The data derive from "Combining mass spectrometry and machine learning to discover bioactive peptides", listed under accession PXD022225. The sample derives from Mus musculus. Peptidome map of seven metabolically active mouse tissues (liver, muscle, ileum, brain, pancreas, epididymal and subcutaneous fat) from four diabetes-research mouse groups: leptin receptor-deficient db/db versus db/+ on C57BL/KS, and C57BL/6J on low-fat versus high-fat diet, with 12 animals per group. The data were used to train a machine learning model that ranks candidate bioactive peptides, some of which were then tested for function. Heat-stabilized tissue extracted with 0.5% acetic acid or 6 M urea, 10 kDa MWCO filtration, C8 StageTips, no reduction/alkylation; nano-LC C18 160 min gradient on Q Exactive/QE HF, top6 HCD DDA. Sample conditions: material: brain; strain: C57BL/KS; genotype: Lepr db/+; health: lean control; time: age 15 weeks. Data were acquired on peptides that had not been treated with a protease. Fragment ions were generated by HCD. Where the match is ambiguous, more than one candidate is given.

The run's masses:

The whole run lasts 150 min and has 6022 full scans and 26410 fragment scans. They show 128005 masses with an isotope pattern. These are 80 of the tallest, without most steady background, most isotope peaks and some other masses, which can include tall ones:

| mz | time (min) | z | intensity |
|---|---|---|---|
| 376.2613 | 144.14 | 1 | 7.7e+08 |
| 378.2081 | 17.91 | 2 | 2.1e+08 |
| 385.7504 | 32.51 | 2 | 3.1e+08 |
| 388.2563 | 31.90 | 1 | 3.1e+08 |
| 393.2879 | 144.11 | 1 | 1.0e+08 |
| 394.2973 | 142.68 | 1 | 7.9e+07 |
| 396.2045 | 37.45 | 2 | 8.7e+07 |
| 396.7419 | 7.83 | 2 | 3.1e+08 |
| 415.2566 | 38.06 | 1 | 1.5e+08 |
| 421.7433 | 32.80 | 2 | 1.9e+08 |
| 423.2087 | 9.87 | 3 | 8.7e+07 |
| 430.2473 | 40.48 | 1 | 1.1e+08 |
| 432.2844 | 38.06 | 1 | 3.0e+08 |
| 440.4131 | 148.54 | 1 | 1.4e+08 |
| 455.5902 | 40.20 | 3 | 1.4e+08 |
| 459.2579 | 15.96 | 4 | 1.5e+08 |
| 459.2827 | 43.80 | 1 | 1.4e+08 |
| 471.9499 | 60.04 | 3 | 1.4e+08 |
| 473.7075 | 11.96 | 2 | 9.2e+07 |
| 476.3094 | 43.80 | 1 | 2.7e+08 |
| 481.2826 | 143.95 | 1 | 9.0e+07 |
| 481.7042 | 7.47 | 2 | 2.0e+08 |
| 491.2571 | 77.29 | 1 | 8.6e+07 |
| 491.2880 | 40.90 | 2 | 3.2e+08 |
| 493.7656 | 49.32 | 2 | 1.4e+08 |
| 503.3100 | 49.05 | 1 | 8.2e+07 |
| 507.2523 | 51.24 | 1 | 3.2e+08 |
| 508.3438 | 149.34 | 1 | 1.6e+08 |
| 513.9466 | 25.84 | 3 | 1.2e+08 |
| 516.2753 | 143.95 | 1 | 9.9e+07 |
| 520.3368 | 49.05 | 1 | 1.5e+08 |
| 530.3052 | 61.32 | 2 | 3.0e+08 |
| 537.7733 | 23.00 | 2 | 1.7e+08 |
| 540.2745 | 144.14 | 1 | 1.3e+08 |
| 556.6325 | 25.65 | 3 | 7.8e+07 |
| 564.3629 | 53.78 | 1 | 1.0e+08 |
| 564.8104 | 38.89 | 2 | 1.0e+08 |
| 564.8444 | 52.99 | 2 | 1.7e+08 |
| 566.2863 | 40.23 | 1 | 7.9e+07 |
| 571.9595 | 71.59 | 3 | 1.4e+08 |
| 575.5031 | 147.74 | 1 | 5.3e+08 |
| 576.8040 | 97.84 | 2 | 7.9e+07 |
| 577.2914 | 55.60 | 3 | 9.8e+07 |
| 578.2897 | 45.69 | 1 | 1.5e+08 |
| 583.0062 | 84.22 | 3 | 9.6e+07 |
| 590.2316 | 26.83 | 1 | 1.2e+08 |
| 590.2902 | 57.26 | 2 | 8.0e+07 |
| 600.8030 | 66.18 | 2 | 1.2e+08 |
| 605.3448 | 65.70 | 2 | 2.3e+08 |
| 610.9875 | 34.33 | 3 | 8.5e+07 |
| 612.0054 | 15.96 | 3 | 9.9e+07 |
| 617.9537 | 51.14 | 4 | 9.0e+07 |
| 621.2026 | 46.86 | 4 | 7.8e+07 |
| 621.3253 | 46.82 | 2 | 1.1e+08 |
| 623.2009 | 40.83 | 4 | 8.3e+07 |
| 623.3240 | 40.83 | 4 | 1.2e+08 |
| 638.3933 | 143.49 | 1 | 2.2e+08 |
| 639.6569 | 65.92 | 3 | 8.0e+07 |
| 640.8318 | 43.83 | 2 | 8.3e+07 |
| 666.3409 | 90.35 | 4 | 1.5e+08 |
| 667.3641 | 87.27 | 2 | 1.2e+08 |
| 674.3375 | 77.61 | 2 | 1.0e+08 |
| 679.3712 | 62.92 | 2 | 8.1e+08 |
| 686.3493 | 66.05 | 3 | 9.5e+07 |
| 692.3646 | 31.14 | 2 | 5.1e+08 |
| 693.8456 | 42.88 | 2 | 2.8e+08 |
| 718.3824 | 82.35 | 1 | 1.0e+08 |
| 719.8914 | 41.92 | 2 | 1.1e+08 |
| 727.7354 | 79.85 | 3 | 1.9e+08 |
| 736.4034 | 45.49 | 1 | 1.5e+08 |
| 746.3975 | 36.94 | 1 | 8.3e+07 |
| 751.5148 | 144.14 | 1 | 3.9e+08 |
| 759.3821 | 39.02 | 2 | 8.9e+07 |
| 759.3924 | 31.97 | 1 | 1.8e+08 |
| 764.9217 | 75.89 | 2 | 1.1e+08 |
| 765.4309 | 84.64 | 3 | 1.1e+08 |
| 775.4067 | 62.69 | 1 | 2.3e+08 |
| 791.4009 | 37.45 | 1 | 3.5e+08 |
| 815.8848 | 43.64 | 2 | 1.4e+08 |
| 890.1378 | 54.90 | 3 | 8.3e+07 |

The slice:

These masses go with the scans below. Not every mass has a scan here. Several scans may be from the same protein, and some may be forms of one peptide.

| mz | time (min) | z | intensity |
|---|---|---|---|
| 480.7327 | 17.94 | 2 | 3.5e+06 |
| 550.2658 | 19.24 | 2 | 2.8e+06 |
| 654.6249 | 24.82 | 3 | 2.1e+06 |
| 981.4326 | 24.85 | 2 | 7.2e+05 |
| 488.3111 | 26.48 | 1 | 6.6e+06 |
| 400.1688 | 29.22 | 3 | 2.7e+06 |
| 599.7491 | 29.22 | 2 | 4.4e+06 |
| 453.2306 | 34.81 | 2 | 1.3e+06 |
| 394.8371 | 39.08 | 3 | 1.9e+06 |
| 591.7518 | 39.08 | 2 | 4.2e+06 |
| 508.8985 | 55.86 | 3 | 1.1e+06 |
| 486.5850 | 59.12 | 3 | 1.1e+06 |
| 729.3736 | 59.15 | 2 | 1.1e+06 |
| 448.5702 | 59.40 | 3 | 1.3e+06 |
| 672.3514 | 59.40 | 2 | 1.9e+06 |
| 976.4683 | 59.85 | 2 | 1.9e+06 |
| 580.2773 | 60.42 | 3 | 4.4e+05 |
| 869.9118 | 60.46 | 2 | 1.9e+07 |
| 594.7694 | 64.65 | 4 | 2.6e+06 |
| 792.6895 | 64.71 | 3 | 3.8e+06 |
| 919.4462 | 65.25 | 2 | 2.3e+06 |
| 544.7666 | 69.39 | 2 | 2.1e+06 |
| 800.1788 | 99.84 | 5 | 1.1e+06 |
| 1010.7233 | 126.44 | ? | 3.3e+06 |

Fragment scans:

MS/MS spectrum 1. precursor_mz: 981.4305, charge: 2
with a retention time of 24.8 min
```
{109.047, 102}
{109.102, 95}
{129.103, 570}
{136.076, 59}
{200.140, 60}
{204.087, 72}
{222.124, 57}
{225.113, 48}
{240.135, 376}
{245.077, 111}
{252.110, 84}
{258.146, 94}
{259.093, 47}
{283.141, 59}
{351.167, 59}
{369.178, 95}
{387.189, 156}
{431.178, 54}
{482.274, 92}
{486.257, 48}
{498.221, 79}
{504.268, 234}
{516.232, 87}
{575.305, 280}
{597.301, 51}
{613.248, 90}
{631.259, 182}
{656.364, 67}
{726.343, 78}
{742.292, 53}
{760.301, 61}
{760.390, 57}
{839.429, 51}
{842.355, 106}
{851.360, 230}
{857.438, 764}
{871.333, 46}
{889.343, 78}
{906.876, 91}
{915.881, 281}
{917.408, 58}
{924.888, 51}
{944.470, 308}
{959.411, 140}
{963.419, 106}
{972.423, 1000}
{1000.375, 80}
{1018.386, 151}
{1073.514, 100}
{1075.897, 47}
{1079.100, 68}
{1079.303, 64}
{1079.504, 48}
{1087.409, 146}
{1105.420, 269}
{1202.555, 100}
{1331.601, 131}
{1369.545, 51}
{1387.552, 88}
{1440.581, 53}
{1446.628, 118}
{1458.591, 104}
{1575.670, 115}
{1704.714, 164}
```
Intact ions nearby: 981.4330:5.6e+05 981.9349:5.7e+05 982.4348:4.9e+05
Peptide call: EKEEDEEESPGQAKDEL
Reliability: very strong
Not ruled out: -
Protein: Calreticulin (Calr, P14211)
Peaks accounted for: {"200.140": "int. AK", "240.135": "b2-18", "245.077": "int. ED", "258.146": "b2", "259.093": "int. EE", "283.141": "int. PGQ", "369.178": "b3-18", "387.189": "b3", "482.274": "int. PGQAK", "486.257": "y4-18", "498.221": "b4-18", "504.268": "y4", "516.232": "b4", "575.305": "y5", "597.301": "int. PGQAKD", "613.248": "b5-18", "631.259": "b5", "742.292": "b6-18", "760.301": "b6", "760.390": "y7", "839.429": "y8-18", "842.355": "b15-18^2", "851.360": "b15^2", "857.438": "y8", "871.333": "b7-18", "889.343": "b7", "906.876": "b16-18^2", "915.881": "b16^2", "944.470": "y9", "972.423": "p-18^2", "1000.375": "b8-18", "1018.386": "b8", "1073.514": "y10", "1087.409": "b9-18", "1105.420": "b9", "1202.555": "y11", "1331.601": "y12", "1369.545": "b12-18", "1387.552": "b12", "1440.581": "b13-18", "1446.628": "y13", "1458.591": "b13", "1575.670": "y14", "1704.714": "y15"}

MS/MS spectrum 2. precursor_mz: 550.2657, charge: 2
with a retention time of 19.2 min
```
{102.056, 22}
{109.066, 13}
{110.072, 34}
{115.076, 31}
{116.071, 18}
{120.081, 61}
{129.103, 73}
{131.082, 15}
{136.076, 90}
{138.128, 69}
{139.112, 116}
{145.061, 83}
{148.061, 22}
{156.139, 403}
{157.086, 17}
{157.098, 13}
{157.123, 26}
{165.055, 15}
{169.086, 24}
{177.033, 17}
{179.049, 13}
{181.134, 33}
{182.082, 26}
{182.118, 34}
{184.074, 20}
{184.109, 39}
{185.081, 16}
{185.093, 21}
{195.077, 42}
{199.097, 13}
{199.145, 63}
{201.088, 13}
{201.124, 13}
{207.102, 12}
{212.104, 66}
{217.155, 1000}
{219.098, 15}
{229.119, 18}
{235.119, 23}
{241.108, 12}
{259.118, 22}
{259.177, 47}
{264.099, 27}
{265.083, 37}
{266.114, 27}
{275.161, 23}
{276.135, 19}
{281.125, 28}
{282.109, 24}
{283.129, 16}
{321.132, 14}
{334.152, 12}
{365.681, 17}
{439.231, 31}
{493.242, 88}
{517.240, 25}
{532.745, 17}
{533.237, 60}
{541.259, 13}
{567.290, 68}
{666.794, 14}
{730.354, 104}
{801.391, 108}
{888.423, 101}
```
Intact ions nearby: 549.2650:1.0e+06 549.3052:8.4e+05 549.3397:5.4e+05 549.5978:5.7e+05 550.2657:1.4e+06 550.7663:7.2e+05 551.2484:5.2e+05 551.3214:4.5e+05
Peptide call: NPSAYQRTY
Reliability: very strong
Not ruled out: -
Protein: Versican core protein (Vcan, Q62059)
Peaks accounted for: {"136.076": "imm(Y)", "182.082": "y1", "184.109": "a2", "195.077": "b2-17", "212.104": "b2", "281.125": "b3-18", "282.109": "b3-17", "283.129": "y2", "365.681": "y5^2", "439.231": "y3", "493.242": "y8^2", "533.237": "b5", "541.259": "p-18^2", "567.290": "y4", "730.354": "y5", "801.391": "y6", "888.423": "y7"}

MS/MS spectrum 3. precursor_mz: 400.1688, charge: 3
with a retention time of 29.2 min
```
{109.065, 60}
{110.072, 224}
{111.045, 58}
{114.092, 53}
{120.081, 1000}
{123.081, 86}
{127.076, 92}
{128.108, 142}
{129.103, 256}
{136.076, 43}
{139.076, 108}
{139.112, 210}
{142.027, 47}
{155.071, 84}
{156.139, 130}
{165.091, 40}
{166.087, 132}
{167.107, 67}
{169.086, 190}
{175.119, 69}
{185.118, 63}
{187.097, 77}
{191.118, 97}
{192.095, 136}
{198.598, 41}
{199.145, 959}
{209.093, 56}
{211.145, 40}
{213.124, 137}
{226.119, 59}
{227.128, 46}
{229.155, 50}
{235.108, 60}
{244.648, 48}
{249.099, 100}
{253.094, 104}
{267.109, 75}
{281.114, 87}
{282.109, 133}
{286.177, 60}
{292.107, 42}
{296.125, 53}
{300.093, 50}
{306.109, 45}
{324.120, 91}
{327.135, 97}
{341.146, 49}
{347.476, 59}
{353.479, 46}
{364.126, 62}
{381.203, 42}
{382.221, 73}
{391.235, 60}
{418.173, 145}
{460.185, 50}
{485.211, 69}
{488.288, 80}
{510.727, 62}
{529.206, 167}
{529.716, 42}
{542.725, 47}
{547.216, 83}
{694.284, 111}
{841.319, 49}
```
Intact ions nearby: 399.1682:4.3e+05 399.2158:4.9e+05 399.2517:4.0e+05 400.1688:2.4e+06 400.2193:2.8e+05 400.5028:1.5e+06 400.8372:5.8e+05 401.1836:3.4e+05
Peptide call: NDKM[+15.9949]FEHDF
Reliability: very strong
Not ruled out: -
Protein: Versican core protein (Vcan, Q62059)
Peaks accounted for: {"110.072": "imm(H)", "120.081": "imm(F)", "166.087": "y1", "281.114": "y2", "341.146": "b3-17", "418.173": "y3", "485.211": "y7^2", "510.727": "y8-64^2", "529.206": "y4-18", "542.725": "y8^2", "547.216": "y4", "694.284": "y5", "841.319": "y6"}

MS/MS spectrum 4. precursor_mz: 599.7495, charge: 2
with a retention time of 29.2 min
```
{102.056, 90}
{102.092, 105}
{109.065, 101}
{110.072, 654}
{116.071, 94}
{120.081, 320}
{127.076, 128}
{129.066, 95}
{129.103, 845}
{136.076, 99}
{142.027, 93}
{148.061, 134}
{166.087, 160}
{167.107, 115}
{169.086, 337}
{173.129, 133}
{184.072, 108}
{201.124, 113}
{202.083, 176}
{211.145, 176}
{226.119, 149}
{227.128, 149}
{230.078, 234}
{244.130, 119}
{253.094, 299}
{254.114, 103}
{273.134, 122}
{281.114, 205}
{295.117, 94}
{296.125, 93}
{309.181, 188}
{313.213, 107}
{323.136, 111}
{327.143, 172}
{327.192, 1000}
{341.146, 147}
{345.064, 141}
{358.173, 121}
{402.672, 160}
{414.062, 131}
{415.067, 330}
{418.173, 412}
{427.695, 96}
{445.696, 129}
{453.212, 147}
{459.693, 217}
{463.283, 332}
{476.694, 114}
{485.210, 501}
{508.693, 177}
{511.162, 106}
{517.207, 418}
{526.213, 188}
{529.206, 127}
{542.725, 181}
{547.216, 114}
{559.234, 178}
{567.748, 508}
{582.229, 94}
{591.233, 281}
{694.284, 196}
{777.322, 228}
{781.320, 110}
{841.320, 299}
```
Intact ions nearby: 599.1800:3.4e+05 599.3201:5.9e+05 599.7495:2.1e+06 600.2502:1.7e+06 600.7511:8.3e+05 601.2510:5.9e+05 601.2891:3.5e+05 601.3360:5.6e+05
Same neutral mass as scan 3, at another charge and at about the same time. Shared peaks include scan 3's y1, y2, y3, y4, y5, y6, y7^2 and y8^2.
Peptide call: NDKM[+15.9949]FEHDF
Reliability: very strong
Not ruled out: -
Protein: Versican core protein (Vcan, Q62059)
Peaks accounted for: {"102.056": "imm(E)", "110.072": "imm(H)", "120.081": "imm(F)", "166.087": "y1", "202.083": "a2", "230.078": "b2", "281.114": "y2", "341.146": "b3-17", "358.173": "b3", "418.173": "y3", "453.212": "y7-64^2", "459.693": "b7^2", "476.694": "y7-17^2", "485.210": "y7^2", "508.693": "b8-17^2", "517.207": "b8^2", "529.206": "y4-18", "542.725": "y8^2", "547.216": "y4", "567.748": "p-64^2", "591.233": "p-17^2", "694.284": "y5", "777.322": "y6-64", "781.320": "b6", "841.320": "y6"}

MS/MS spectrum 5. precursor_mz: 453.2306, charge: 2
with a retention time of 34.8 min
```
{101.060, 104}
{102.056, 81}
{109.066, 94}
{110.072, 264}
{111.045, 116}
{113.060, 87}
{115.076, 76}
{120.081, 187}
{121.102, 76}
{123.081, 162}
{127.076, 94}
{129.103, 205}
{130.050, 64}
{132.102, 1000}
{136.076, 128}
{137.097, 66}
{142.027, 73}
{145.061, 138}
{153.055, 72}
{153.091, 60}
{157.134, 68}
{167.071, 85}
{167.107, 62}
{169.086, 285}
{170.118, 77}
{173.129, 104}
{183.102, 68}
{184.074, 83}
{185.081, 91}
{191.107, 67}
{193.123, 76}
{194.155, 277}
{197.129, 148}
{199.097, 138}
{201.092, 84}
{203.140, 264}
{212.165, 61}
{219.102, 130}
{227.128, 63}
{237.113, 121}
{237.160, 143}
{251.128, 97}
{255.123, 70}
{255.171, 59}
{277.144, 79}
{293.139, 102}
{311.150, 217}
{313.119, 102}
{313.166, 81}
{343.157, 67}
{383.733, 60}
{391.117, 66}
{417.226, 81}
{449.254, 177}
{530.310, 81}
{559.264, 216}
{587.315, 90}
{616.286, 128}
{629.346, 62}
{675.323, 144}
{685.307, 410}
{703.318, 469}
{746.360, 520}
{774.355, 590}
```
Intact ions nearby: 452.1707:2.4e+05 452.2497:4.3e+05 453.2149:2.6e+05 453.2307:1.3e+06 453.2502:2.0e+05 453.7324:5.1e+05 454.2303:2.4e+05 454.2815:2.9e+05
Peptide call: RWTDGSAL
Reliability: very strong
Not ruled out: -
Protein: Versican core protein (Vcan, Q62059)
Peaks accounted for: {"132.102": "y1", "203.140": "y2", "343.157": "b6-18^2", "559.264": "b4", "616.286": "b5", "675.323": "a6", "685.307": "b6-18", "703.318": "b6", "746.360": "a7", "774.355": "b7"}

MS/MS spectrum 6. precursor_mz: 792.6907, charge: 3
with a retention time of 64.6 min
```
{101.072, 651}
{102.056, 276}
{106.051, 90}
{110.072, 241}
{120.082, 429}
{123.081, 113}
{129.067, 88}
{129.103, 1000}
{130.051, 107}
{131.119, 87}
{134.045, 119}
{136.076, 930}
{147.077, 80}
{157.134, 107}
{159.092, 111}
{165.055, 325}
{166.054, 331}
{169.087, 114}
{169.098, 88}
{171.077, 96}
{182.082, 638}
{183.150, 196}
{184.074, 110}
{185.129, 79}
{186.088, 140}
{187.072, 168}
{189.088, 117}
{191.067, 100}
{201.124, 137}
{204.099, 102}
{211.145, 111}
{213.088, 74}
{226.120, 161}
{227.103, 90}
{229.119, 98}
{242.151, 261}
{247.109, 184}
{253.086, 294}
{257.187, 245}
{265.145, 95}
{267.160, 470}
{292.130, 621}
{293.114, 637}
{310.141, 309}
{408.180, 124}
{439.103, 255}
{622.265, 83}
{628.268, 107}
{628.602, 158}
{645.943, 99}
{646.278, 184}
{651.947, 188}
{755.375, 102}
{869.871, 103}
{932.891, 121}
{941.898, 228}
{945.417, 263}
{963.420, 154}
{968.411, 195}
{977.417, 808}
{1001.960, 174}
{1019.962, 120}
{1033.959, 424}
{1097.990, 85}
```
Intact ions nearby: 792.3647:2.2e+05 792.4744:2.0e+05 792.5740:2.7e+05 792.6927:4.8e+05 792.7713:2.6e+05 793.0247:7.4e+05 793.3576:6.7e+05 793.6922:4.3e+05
Peptide call: NDKM[+15.9949]FEHDFRWTDGSALQY
Reliability: strong
Not ruled out: -
Protein: Versican core protein (Vcan, Q62059)
Peaks accounted for: {"101.072": "imm(Q)", "102.056": "imm(E)", "110.072": "imm(H)", "120.082": "imm(F)", "136.076": "imm(Y)", "159.092": "imm(W)", "171.077": "b3-17^2", "182.082": "y1", "292.130": "y2-18", "293.114": "y2-17", "310.141": "y2", "869.871": "b13^2", "932.891": "b15-18^2", "941.898": "b15^2", "968.411": "b16-18^2", "977.417": "b16^2", "1033.959": "b17^2", "1097.990": "b18^2"}

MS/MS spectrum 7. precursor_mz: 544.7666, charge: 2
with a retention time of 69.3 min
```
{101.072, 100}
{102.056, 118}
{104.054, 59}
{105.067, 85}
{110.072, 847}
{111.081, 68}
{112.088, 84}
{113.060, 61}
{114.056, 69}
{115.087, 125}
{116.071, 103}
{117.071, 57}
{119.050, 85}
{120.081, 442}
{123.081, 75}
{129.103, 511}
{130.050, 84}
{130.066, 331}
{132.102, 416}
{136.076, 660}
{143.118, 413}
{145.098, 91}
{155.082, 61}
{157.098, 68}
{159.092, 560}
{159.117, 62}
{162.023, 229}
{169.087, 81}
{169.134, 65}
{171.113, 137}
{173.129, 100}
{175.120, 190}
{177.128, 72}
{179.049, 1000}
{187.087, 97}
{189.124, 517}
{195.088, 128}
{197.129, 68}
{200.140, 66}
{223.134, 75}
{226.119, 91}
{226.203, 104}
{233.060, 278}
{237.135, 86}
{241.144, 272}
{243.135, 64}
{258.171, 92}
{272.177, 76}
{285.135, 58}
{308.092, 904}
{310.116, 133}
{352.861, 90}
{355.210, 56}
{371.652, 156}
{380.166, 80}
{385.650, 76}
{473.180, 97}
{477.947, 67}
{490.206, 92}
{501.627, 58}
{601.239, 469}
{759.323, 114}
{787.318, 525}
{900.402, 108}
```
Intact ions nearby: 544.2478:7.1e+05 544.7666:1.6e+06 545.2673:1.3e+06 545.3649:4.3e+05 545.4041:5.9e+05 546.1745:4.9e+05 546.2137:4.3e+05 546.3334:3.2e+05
Peptide call: GHDYQWIGL
Reliability: very strong
Not ruled out: -
Protein: Versican core protein (Vcan, Q62059)
Peaks accounted for: {"101.072": "imm(Q)", "110.072": "imm(H)", "132.102": "y1", "136.076": "imm(Y)", "159.092": "imm(W)", "171.113": "y2-18", "189.124": "y2", "195.088": "b2", "310.116": "b3", "385.650": "b6-17^2", "473.180": "b4", "601.239": "b5", "759.323": "a6", "787.318": "b6", "900.402": "b7"}

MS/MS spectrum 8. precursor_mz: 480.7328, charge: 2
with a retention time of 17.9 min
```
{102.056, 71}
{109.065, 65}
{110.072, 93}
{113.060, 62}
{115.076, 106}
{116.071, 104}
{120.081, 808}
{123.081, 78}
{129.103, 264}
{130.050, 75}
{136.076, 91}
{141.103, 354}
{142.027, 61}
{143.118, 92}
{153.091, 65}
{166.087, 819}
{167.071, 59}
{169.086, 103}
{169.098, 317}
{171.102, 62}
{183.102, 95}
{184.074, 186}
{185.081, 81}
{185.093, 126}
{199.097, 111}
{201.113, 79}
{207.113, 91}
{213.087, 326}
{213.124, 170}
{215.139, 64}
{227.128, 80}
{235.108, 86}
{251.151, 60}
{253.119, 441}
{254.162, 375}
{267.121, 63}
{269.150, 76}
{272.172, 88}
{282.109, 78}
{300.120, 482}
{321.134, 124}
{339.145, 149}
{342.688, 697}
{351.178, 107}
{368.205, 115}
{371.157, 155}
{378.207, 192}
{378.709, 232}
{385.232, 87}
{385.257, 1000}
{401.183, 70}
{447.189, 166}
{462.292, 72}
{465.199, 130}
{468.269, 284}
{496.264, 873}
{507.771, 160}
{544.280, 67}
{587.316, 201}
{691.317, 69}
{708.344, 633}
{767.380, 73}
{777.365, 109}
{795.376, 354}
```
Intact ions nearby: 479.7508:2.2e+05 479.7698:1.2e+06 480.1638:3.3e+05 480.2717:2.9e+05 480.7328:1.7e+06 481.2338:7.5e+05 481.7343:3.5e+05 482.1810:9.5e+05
Peptide call: RPNQPDSF
Reliability: very strong
Not ruled out: -
Protein: Versican core protein (Vcan, Q62059)
Peaks accounted for: {"120.081": "imm(F)", "166.087": "y1", "235.108": "y2-18", "253.119": "y2", "254.162": "b2", "282.109": "int. PDS-18", "300.120": "int. PDS", "351.178": "b3-17", "368.205": "b3", "447.189": "y4-18", "465.199": "y4", "468.269": "a4", "496.264": "b4", "691.317": "b6-17", "708.344": "b6", "767.380": "a7", "777.365": "b7-18", "795.376": "b7"}

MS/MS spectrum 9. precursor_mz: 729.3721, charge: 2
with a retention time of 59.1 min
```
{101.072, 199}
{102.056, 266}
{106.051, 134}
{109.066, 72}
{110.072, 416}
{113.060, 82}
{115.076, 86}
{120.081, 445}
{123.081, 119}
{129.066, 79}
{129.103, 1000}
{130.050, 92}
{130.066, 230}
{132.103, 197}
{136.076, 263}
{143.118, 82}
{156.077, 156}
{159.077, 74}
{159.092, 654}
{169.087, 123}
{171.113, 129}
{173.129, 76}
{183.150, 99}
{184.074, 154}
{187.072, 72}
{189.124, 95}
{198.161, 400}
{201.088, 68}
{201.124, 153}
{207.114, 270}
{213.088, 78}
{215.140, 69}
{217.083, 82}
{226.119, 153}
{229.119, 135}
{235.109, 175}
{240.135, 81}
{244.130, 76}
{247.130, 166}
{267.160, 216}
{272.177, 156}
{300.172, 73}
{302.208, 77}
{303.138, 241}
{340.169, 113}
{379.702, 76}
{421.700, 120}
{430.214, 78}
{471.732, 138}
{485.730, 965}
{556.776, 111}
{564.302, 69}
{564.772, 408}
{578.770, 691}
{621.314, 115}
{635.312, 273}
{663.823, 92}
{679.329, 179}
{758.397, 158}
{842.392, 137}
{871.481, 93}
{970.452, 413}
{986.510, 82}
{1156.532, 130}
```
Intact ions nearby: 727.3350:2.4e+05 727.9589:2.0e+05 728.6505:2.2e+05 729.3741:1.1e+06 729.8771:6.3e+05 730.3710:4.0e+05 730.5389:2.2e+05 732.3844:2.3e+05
Against scan 7, the neutral mass is about 369.21 Da heavier. Recurring here: scan 7's y1 and y2. Moved by the same mass: scan 7's b2 to 564.302 (b5 here), b3 to 679.329 (b6 here), b4 to 842.392 (b7 here), b5 to 970.452 (b8 here), b6 to 1156.532 (b9 here).
Peptide call: NRVGHDYQWIGL
Reliability: very strong
Not ruled out: -
Protein: Versican core protein (Vcan, Q62059)
Peaks accounted for: {"101.072": "imm(Q)", "110.072": "imm(H)", "132.103": "y1", "136.076": "imm(Y)", "159.092": "imm(W)", "171.113": "y2-18", "189.124": "y2", "302.208": "y3", "340.169": "b6^2", "421.700": "b7^2", "485.730": "b8^2", "564.302": "b5", "578.770": "b9^2", "635.312": "b10^2", "663.823": "b11^2", "679.329": "b6", "842.392": "b7", "970.452": "b8", "1156.532": "b9"}

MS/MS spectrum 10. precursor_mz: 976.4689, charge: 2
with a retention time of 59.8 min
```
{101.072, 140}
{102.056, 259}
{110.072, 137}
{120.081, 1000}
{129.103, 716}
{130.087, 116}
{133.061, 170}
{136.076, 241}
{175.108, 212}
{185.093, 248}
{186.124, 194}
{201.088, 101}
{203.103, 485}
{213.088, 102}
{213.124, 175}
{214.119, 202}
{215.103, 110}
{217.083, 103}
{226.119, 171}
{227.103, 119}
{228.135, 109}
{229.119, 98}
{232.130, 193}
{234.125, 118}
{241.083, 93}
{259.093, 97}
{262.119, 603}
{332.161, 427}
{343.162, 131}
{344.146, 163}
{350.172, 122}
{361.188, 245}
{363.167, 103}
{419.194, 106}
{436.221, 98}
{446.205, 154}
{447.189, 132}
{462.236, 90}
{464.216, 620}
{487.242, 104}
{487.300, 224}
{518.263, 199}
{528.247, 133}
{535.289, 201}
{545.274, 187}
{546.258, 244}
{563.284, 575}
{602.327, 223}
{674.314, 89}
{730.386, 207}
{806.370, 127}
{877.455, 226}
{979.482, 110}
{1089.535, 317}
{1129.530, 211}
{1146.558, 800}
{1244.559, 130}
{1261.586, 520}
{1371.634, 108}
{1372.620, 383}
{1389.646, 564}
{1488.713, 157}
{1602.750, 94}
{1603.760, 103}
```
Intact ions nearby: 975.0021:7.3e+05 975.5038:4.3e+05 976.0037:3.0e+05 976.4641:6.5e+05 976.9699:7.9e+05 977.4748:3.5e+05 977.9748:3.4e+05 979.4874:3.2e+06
Peptide call: TTFNVQDGPDFQDRVVN
Reliability: very strong
Not ruled out: -
Protein: Thioredoxin, mitochondrial (Txn2, P97493)
Peaks accounted for: {"101.072": "imm(Q)", "120.081": "imm(F)", "133.061": "y1", "175.108": "a2", "185.093": "b2-18", "203.103": "b2", "213.088": "int. PD", "214.119": "y2-18", "215.103": "y2-17", "228.135": "int. VQ", "232.130": "y2", "234.125": "int. FN-28", "262.119": "int. FN", "332.161": "b3-18", "343.162": "int. VQD", "350.172": "b3", "361.188": "int. FNV", "363.167": "int. TFN", "436.221": "a4", "446.205": "b4-18", "447.189": "b4-17", "462.236": "int. TFNV", "464.216": "b4", "487.300": "y4", "535.289": "a5", "545.274": "y9^2", "546.258": "b5-17", "563.284": "b5", "602.327": "y5", "674.314": "b6-17", "730.386": "y6", "806.370": "b7", "877.455": "y7", "1089.535": "y9", "1129.530": "y10-17", "1146.558": "y10", "1244.559": "y11-17", "1261.586": "y11", "1371.634": "y12-18", "1372.620": "y12-17", "1389.646": "y12", "1488.713": "y13", "1602.750": "y14", "1603.760": "y14 M+1"}

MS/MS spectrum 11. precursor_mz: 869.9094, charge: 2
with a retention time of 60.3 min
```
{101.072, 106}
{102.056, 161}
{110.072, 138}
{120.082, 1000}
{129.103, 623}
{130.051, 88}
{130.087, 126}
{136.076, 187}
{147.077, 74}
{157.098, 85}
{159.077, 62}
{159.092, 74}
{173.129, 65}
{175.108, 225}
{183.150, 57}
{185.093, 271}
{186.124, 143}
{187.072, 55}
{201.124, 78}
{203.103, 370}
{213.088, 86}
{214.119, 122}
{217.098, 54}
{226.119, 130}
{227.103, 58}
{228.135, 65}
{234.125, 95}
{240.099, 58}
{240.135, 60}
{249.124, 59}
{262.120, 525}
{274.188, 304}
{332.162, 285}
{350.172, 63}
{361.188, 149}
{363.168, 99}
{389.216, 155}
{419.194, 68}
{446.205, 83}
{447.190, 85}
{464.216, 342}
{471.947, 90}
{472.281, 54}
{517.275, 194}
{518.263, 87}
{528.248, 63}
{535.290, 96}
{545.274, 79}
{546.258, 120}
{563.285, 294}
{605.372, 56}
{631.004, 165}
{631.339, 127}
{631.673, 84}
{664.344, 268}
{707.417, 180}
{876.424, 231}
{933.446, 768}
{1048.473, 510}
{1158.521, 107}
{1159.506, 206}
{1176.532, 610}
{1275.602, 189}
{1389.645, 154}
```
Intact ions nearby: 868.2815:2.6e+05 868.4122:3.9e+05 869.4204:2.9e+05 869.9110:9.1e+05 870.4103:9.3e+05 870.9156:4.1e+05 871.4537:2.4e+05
Against scan 10, the neutral mass is about 213.12 Da lighter. Recurring here: scan 10's b2, b3, b4 and b5. Shifted by that mass: that scan's y4 to 274.188 (y2 here), y5 to 389.216 (y3 here), y6 to 517.275 (y4 here), y7 to 664.344 (y5 here), y9 to 876.424 (y7 here).
Peptide call: TTFNVQDGPDFQDRV
Reliability: very strong
Not ruled out: -
Protein: Thioredoxin, mitochondrial (Txn2, P97493)
Peaks accounted for: {"101.072": "imm(Q)", "120.082": "imm(F)", "175.108": "a2", "185.093": "b2-18", "186.124": "int. NV-28", "203.103": "b2", "213.088": "int. PD", "214.119": "int. NV", "228.135": "int. VQ", "234.125": "int. FN-28", "249.124": "int. TF", "262.120": "int. FN", "274.188": "y2", "332.162": "b3-18", "350.172": "b3", "361.188": "int. FNV", "363.168": "int. TFN", "389.216": "y3", "446.205": "b4-18", "447.190": "b4-17", "464.216": "b4", "517.275": "y4", "535.290": "a5", "545.274": "b5-18", "546.258": "b5-17", "563.285": "b5", "664.344": "y5", "876.424": "y7", "933.446": "y8", "1048.473": "y9", "1158.521": "y10-18", "1159.506": "y10-17", "1176.532": "y10", "1275.602": "y11", "1389.645": "y12"}

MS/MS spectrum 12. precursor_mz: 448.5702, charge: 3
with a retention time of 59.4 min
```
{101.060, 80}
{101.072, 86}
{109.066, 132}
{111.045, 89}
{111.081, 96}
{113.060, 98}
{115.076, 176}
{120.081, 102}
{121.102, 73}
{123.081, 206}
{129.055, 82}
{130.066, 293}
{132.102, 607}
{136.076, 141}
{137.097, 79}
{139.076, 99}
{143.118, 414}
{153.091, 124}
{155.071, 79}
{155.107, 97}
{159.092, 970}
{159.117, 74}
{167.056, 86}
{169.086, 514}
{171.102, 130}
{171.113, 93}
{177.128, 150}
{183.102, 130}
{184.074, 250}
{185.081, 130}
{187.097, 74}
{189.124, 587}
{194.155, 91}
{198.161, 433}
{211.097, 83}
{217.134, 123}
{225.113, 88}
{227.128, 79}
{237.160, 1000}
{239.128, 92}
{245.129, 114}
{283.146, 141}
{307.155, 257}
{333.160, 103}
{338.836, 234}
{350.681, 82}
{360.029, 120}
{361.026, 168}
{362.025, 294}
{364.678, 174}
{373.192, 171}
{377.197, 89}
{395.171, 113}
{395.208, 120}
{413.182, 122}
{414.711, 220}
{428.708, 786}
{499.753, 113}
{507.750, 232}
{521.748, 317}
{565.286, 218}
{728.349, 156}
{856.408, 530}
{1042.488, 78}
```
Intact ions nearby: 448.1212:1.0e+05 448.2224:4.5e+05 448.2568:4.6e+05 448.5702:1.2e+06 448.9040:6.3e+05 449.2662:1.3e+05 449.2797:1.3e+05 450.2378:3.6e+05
Against scan 9, the neutral mass is about 114.04 Da lighter. Recurring here: that scan's y1 and y2. Moved by the same mass, divided by the ion's charge: that scan's b6 to 565.286 (b5 here), b6^2 to 283.146 (b5^2 here), b7 to 728.349 (b6 here), b7^2 to 364.678 (b6^2 here), b8 to 856.408 (b7 here).
Peptide call: RVGHDYQWIGL
Reliability: very strong
Not ruled out: -
Protein: Versican core protein (Vcan, Q62059)
Peaks accounted for: {"101.072": "imm(Q)", "132.102": "y1", "136.076": "imm(Y)", "159.092": "imm(W)", "171.113": "y2-18", "189.124": "y2", "283.146": "b5^2", "364.678": "b6^2", "428.708": "b7^2", "521.748": "b8^2", "565.286": "b5", "728.349": "b6", "856.408": "b7", "1042.488": "b8"}

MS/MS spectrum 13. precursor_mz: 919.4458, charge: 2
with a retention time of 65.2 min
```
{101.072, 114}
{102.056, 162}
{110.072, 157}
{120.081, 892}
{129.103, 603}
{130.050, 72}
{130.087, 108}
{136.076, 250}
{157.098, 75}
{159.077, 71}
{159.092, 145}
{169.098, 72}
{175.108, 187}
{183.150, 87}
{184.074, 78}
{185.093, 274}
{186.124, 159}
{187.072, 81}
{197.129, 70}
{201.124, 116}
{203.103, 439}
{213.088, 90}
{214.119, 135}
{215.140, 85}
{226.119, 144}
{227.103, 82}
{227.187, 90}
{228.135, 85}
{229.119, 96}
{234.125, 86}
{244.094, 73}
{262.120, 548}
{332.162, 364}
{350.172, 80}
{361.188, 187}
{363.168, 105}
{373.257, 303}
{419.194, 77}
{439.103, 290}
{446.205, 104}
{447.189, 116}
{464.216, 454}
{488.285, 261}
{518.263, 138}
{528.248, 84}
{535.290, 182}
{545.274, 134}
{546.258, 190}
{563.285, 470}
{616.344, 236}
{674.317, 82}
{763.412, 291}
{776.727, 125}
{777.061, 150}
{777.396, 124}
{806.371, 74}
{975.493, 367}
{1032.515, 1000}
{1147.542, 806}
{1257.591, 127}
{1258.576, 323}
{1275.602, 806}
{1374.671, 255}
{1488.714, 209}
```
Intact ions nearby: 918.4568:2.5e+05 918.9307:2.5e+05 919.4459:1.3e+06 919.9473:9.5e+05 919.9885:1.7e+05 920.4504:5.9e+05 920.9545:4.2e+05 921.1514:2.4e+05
Compared with scan 11, the neutral mass is about 99.07 Da heavier. Shared peaks include scan 11's b2, b3, b4 and b5. Moved by the same mass: that scan's y2 to 373.257 (y3 here), y3 to 488.285 (y4 here), y4 to 616.344 (y5 here), y5 to 763.412 (y6 here), y7 to 975.493 (y8 here).
Peptide call: TTFNVQDGPDFQDRVV
Reliability: very strong
Not ruled out: -
Protein: Thioredoxin, mitochondrial (Txn2, P97493)
Peaks accounted for: {"101.072": "imm(Q)", "120.081": "imm(F)", "175.108": "a2", "185.093": "b2-18", "186.124": "int. NV-28", "203.103": "b2", "213.088": "int. PD", "214.119": "int. NV", "228.135": "int. VQ", "234.125": "int. FN-28", "244.094": "int. QD", "262.120": "int. FN", "332.162": "b3-18", "350.172": "b3", "361.188": "int. FNV", "363.168": "int. TFN", "373.257": "y3", "446.205": "b4-18", "447.189": "b4-17", "464.216": "b4", "488.285": "y4", "535.290": "a5", "545.274": "b5-18", "546.258": "b5-17", "563.285": "b5", "616.344": "y5", "674.317": "b6-17", "763.412": "y6", "806.371": "b7", "975.493": "y8", "1032.515": "y9", "1147.542": "y10", "1257.591": "y11-18", "1258.576": "y11-17", "1275.602": "y11", "1374.671": "y12", "1488.714": "y13"}

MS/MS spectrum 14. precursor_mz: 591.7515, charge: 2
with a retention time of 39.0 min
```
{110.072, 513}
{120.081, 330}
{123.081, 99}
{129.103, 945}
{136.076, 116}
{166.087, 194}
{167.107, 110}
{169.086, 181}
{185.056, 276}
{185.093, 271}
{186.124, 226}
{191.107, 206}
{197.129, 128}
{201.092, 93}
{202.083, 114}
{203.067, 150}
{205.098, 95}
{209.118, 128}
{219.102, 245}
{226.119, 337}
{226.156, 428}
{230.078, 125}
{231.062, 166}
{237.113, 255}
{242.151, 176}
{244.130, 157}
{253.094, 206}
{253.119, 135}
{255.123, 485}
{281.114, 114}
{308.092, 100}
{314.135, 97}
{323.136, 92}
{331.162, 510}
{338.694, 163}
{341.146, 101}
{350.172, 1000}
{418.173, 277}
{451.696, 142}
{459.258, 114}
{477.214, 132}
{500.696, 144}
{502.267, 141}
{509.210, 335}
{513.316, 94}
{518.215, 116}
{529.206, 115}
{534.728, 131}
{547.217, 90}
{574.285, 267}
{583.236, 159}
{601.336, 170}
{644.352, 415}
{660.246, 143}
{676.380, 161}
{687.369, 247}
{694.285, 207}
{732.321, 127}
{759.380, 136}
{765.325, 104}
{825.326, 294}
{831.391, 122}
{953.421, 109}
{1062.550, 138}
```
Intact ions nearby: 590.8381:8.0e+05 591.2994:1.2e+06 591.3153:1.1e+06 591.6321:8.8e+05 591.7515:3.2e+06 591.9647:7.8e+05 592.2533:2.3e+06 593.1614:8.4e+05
Compared with scan 4, this peptide measures about 16.00 Da lighter. Shared peaks include scan 4's b2, y1, y2, y3, y4 and y5. Moved by the same mass, divided by the ion's charge: that scan's b6 to 765.325, b7^2 to 451.696, b8^2 to 509.210, y6 to 825.326, y7^2 to 477.214.
Peptide call: NDKMFEHDF
Reliability: very strong
Not ruled out: -
Protein: Versican core protein (Vcan, Q62059)
Peaks accounted for: {"110.072": "imm(H)", "120.081": "imm(F)", "166.087": "y1", "202.083": "a2", "230.078": "b2", "281.114": "y2", "341.146": "b3-17", "418.173": "y3", "451.696": "b7^2", "477.214": "y7^2", "500.696": "b8-17^2", "509.210": "b8^2", "529.206": "y4-18", "534.728": "y8^2", "547.217": "y4", "583.236": "p-17^2", "694.285": "y5", "765.325": "b6", "825.326": "y6", "953.421": "y7"}

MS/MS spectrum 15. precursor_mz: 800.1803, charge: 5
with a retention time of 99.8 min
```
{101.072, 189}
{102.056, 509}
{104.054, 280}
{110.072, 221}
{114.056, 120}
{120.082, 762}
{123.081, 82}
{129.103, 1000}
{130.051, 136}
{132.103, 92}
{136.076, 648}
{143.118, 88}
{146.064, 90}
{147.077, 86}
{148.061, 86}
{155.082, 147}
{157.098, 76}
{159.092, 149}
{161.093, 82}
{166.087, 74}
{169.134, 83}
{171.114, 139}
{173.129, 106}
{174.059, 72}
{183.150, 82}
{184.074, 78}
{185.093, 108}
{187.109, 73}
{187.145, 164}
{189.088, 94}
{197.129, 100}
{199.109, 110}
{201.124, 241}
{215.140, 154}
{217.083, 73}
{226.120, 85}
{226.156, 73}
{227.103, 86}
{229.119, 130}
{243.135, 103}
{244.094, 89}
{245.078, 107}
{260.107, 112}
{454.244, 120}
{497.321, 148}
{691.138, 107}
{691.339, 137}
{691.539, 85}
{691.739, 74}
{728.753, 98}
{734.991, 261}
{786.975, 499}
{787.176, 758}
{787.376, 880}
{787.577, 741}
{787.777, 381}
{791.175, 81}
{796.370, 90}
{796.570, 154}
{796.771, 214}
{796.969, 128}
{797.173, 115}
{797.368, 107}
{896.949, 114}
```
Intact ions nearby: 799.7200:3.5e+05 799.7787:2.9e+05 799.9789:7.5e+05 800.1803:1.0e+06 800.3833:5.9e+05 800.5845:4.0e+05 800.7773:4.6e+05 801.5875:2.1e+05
Peptide call: unassigned

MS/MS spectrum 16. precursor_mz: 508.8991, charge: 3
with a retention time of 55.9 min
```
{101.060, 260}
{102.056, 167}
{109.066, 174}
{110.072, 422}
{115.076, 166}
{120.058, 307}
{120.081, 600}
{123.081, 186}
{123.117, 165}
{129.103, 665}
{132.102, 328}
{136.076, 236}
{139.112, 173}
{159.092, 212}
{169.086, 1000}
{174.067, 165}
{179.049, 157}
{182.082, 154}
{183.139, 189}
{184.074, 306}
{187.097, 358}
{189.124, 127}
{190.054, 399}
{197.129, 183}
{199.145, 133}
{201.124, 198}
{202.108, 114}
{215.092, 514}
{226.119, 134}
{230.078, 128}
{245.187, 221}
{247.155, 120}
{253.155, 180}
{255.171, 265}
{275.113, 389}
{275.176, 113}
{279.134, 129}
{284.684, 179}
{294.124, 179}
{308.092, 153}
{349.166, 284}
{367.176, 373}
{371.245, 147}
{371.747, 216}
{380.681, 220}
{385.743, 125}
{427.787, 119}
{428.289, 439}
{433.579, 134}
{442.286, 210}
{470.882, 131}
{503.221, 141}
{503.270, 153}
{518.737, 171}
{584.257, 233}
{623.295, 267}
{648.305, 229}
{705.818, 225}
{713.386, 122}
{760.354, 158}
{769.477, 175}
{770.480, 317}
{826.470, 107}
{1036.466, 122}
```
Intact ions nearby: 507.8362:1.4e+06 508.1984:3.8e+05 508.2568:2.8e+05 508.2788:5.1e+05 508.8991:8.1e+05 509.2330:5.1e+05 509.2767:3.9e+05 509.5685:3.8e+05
Compared with scan 14, this peptide measures about 342.19 Da heavier. The peaks in common include scan 14's b2. Shifted by that mass, divided by the ion's charge: scan 14's y2 to 623.295 (y4 here), y3 to 760.354 (y5 here), y5 to 1036.466 (y7 here), y7^2 to 648.305 (y9^2 here), y8^2 to 705.818 (y10^2 here).
Peptide call: NDKMFEHDFRW
Reliability: very strong
Not ruled out: -
Protein: Versican core protein (Vcan, Q62059)
Peaks accounted for: {"102.056": "imm(E)", "110.072": "imm(H)", "120.081": "imm(F)", "159.092": "imm(W)", "230.078": "b2", "380.681": "y5^2", "470.882": "y10^3", "503.221": "p-17^3", "518.737": "y7^2", "584.257": "y8^2", "623.295": "y4", "648.305": "y9^2", "705.818": "y10^2", "760.354": "y5", "1036.466": "y7"}

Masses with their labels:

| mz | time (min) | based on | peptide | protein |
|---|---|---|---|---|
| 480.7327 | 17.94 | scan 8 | RPNQPDSF | Vcan |
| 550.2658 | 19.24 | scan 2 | NPSAYQRTY | Vcan |
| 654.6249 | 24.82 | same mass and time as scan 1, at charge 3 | EKEEDEEESPGQAKDEL | Calr |
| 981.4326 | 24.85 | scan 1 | EKEEDEEESPGQAKDEL | Calr |
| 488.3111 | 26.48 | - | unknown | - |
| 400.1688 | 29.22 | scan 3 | NDKM[+15.9949]FEHDF | Vcan |
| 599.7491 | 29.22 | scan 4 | NDKM[+15.9949]FEHDF | Vcan |
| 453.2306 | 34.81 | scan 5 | RWTDGSAL | Vcan |
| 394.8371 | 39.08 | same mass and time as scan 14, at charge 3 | NDKMFEHDF | Vcan |
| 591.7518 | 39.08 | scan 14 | NDKMFEHDF | Vcan |
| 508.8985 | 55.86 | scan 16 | NDKMFEHDFRW | Vcan |
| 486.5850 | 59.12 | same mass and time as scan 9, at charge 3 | NRVGHDYQWIGL | Vcan |
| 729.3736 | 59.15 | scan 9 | NRVGHDYQWIGL | Vcan |
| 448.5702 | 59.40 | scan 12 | RVGHDYQWIGL | Vcan |
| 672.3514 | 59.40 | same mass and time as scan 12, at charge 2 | RVGHDYQWIGL | Vcan |
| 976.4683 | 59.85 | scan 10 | TTFNVQDGPDFQDRVVN | Txn2 |
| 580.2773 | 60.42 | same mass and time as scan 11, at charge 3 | TTFNVQDGPDFQDRV | Txn2 |
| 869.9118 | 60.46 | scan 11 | TTFNVQDGPDFQDRV | Txn2 |
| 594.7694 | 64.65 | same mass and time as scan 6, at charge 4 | NDKM[+15.9949]FEHDFRWTDGSALQY | Vcan |
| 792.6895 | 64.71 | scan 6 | NDKM[+15.9949]FEHDFRWTDGSALQY | Vcan |
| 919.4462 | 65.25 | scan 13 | TTFNVQDGPDFQDRVV | Txn2 |
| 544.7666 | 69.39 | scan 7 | GHDYQWIGL | Vcan |
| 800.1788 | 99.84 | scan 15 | unknown | - |
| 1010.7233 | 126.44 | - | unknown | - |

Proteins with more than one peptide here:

- Scans 2, 3, 4, 5, 6, 7, 8, 9, 12, 14 and 16: 9 peptides of Versican core protein (Vcan, Q62059). These scans cover residues 3179-3209, 3213-3220 and 3316-3324 of its 3357 residues.
- Scans 10, 11 and 13: 3 peptides of Thioredoxin, mitochondrial (Txn2, P97493). These scans cover residues 60-76 of its 166 residues.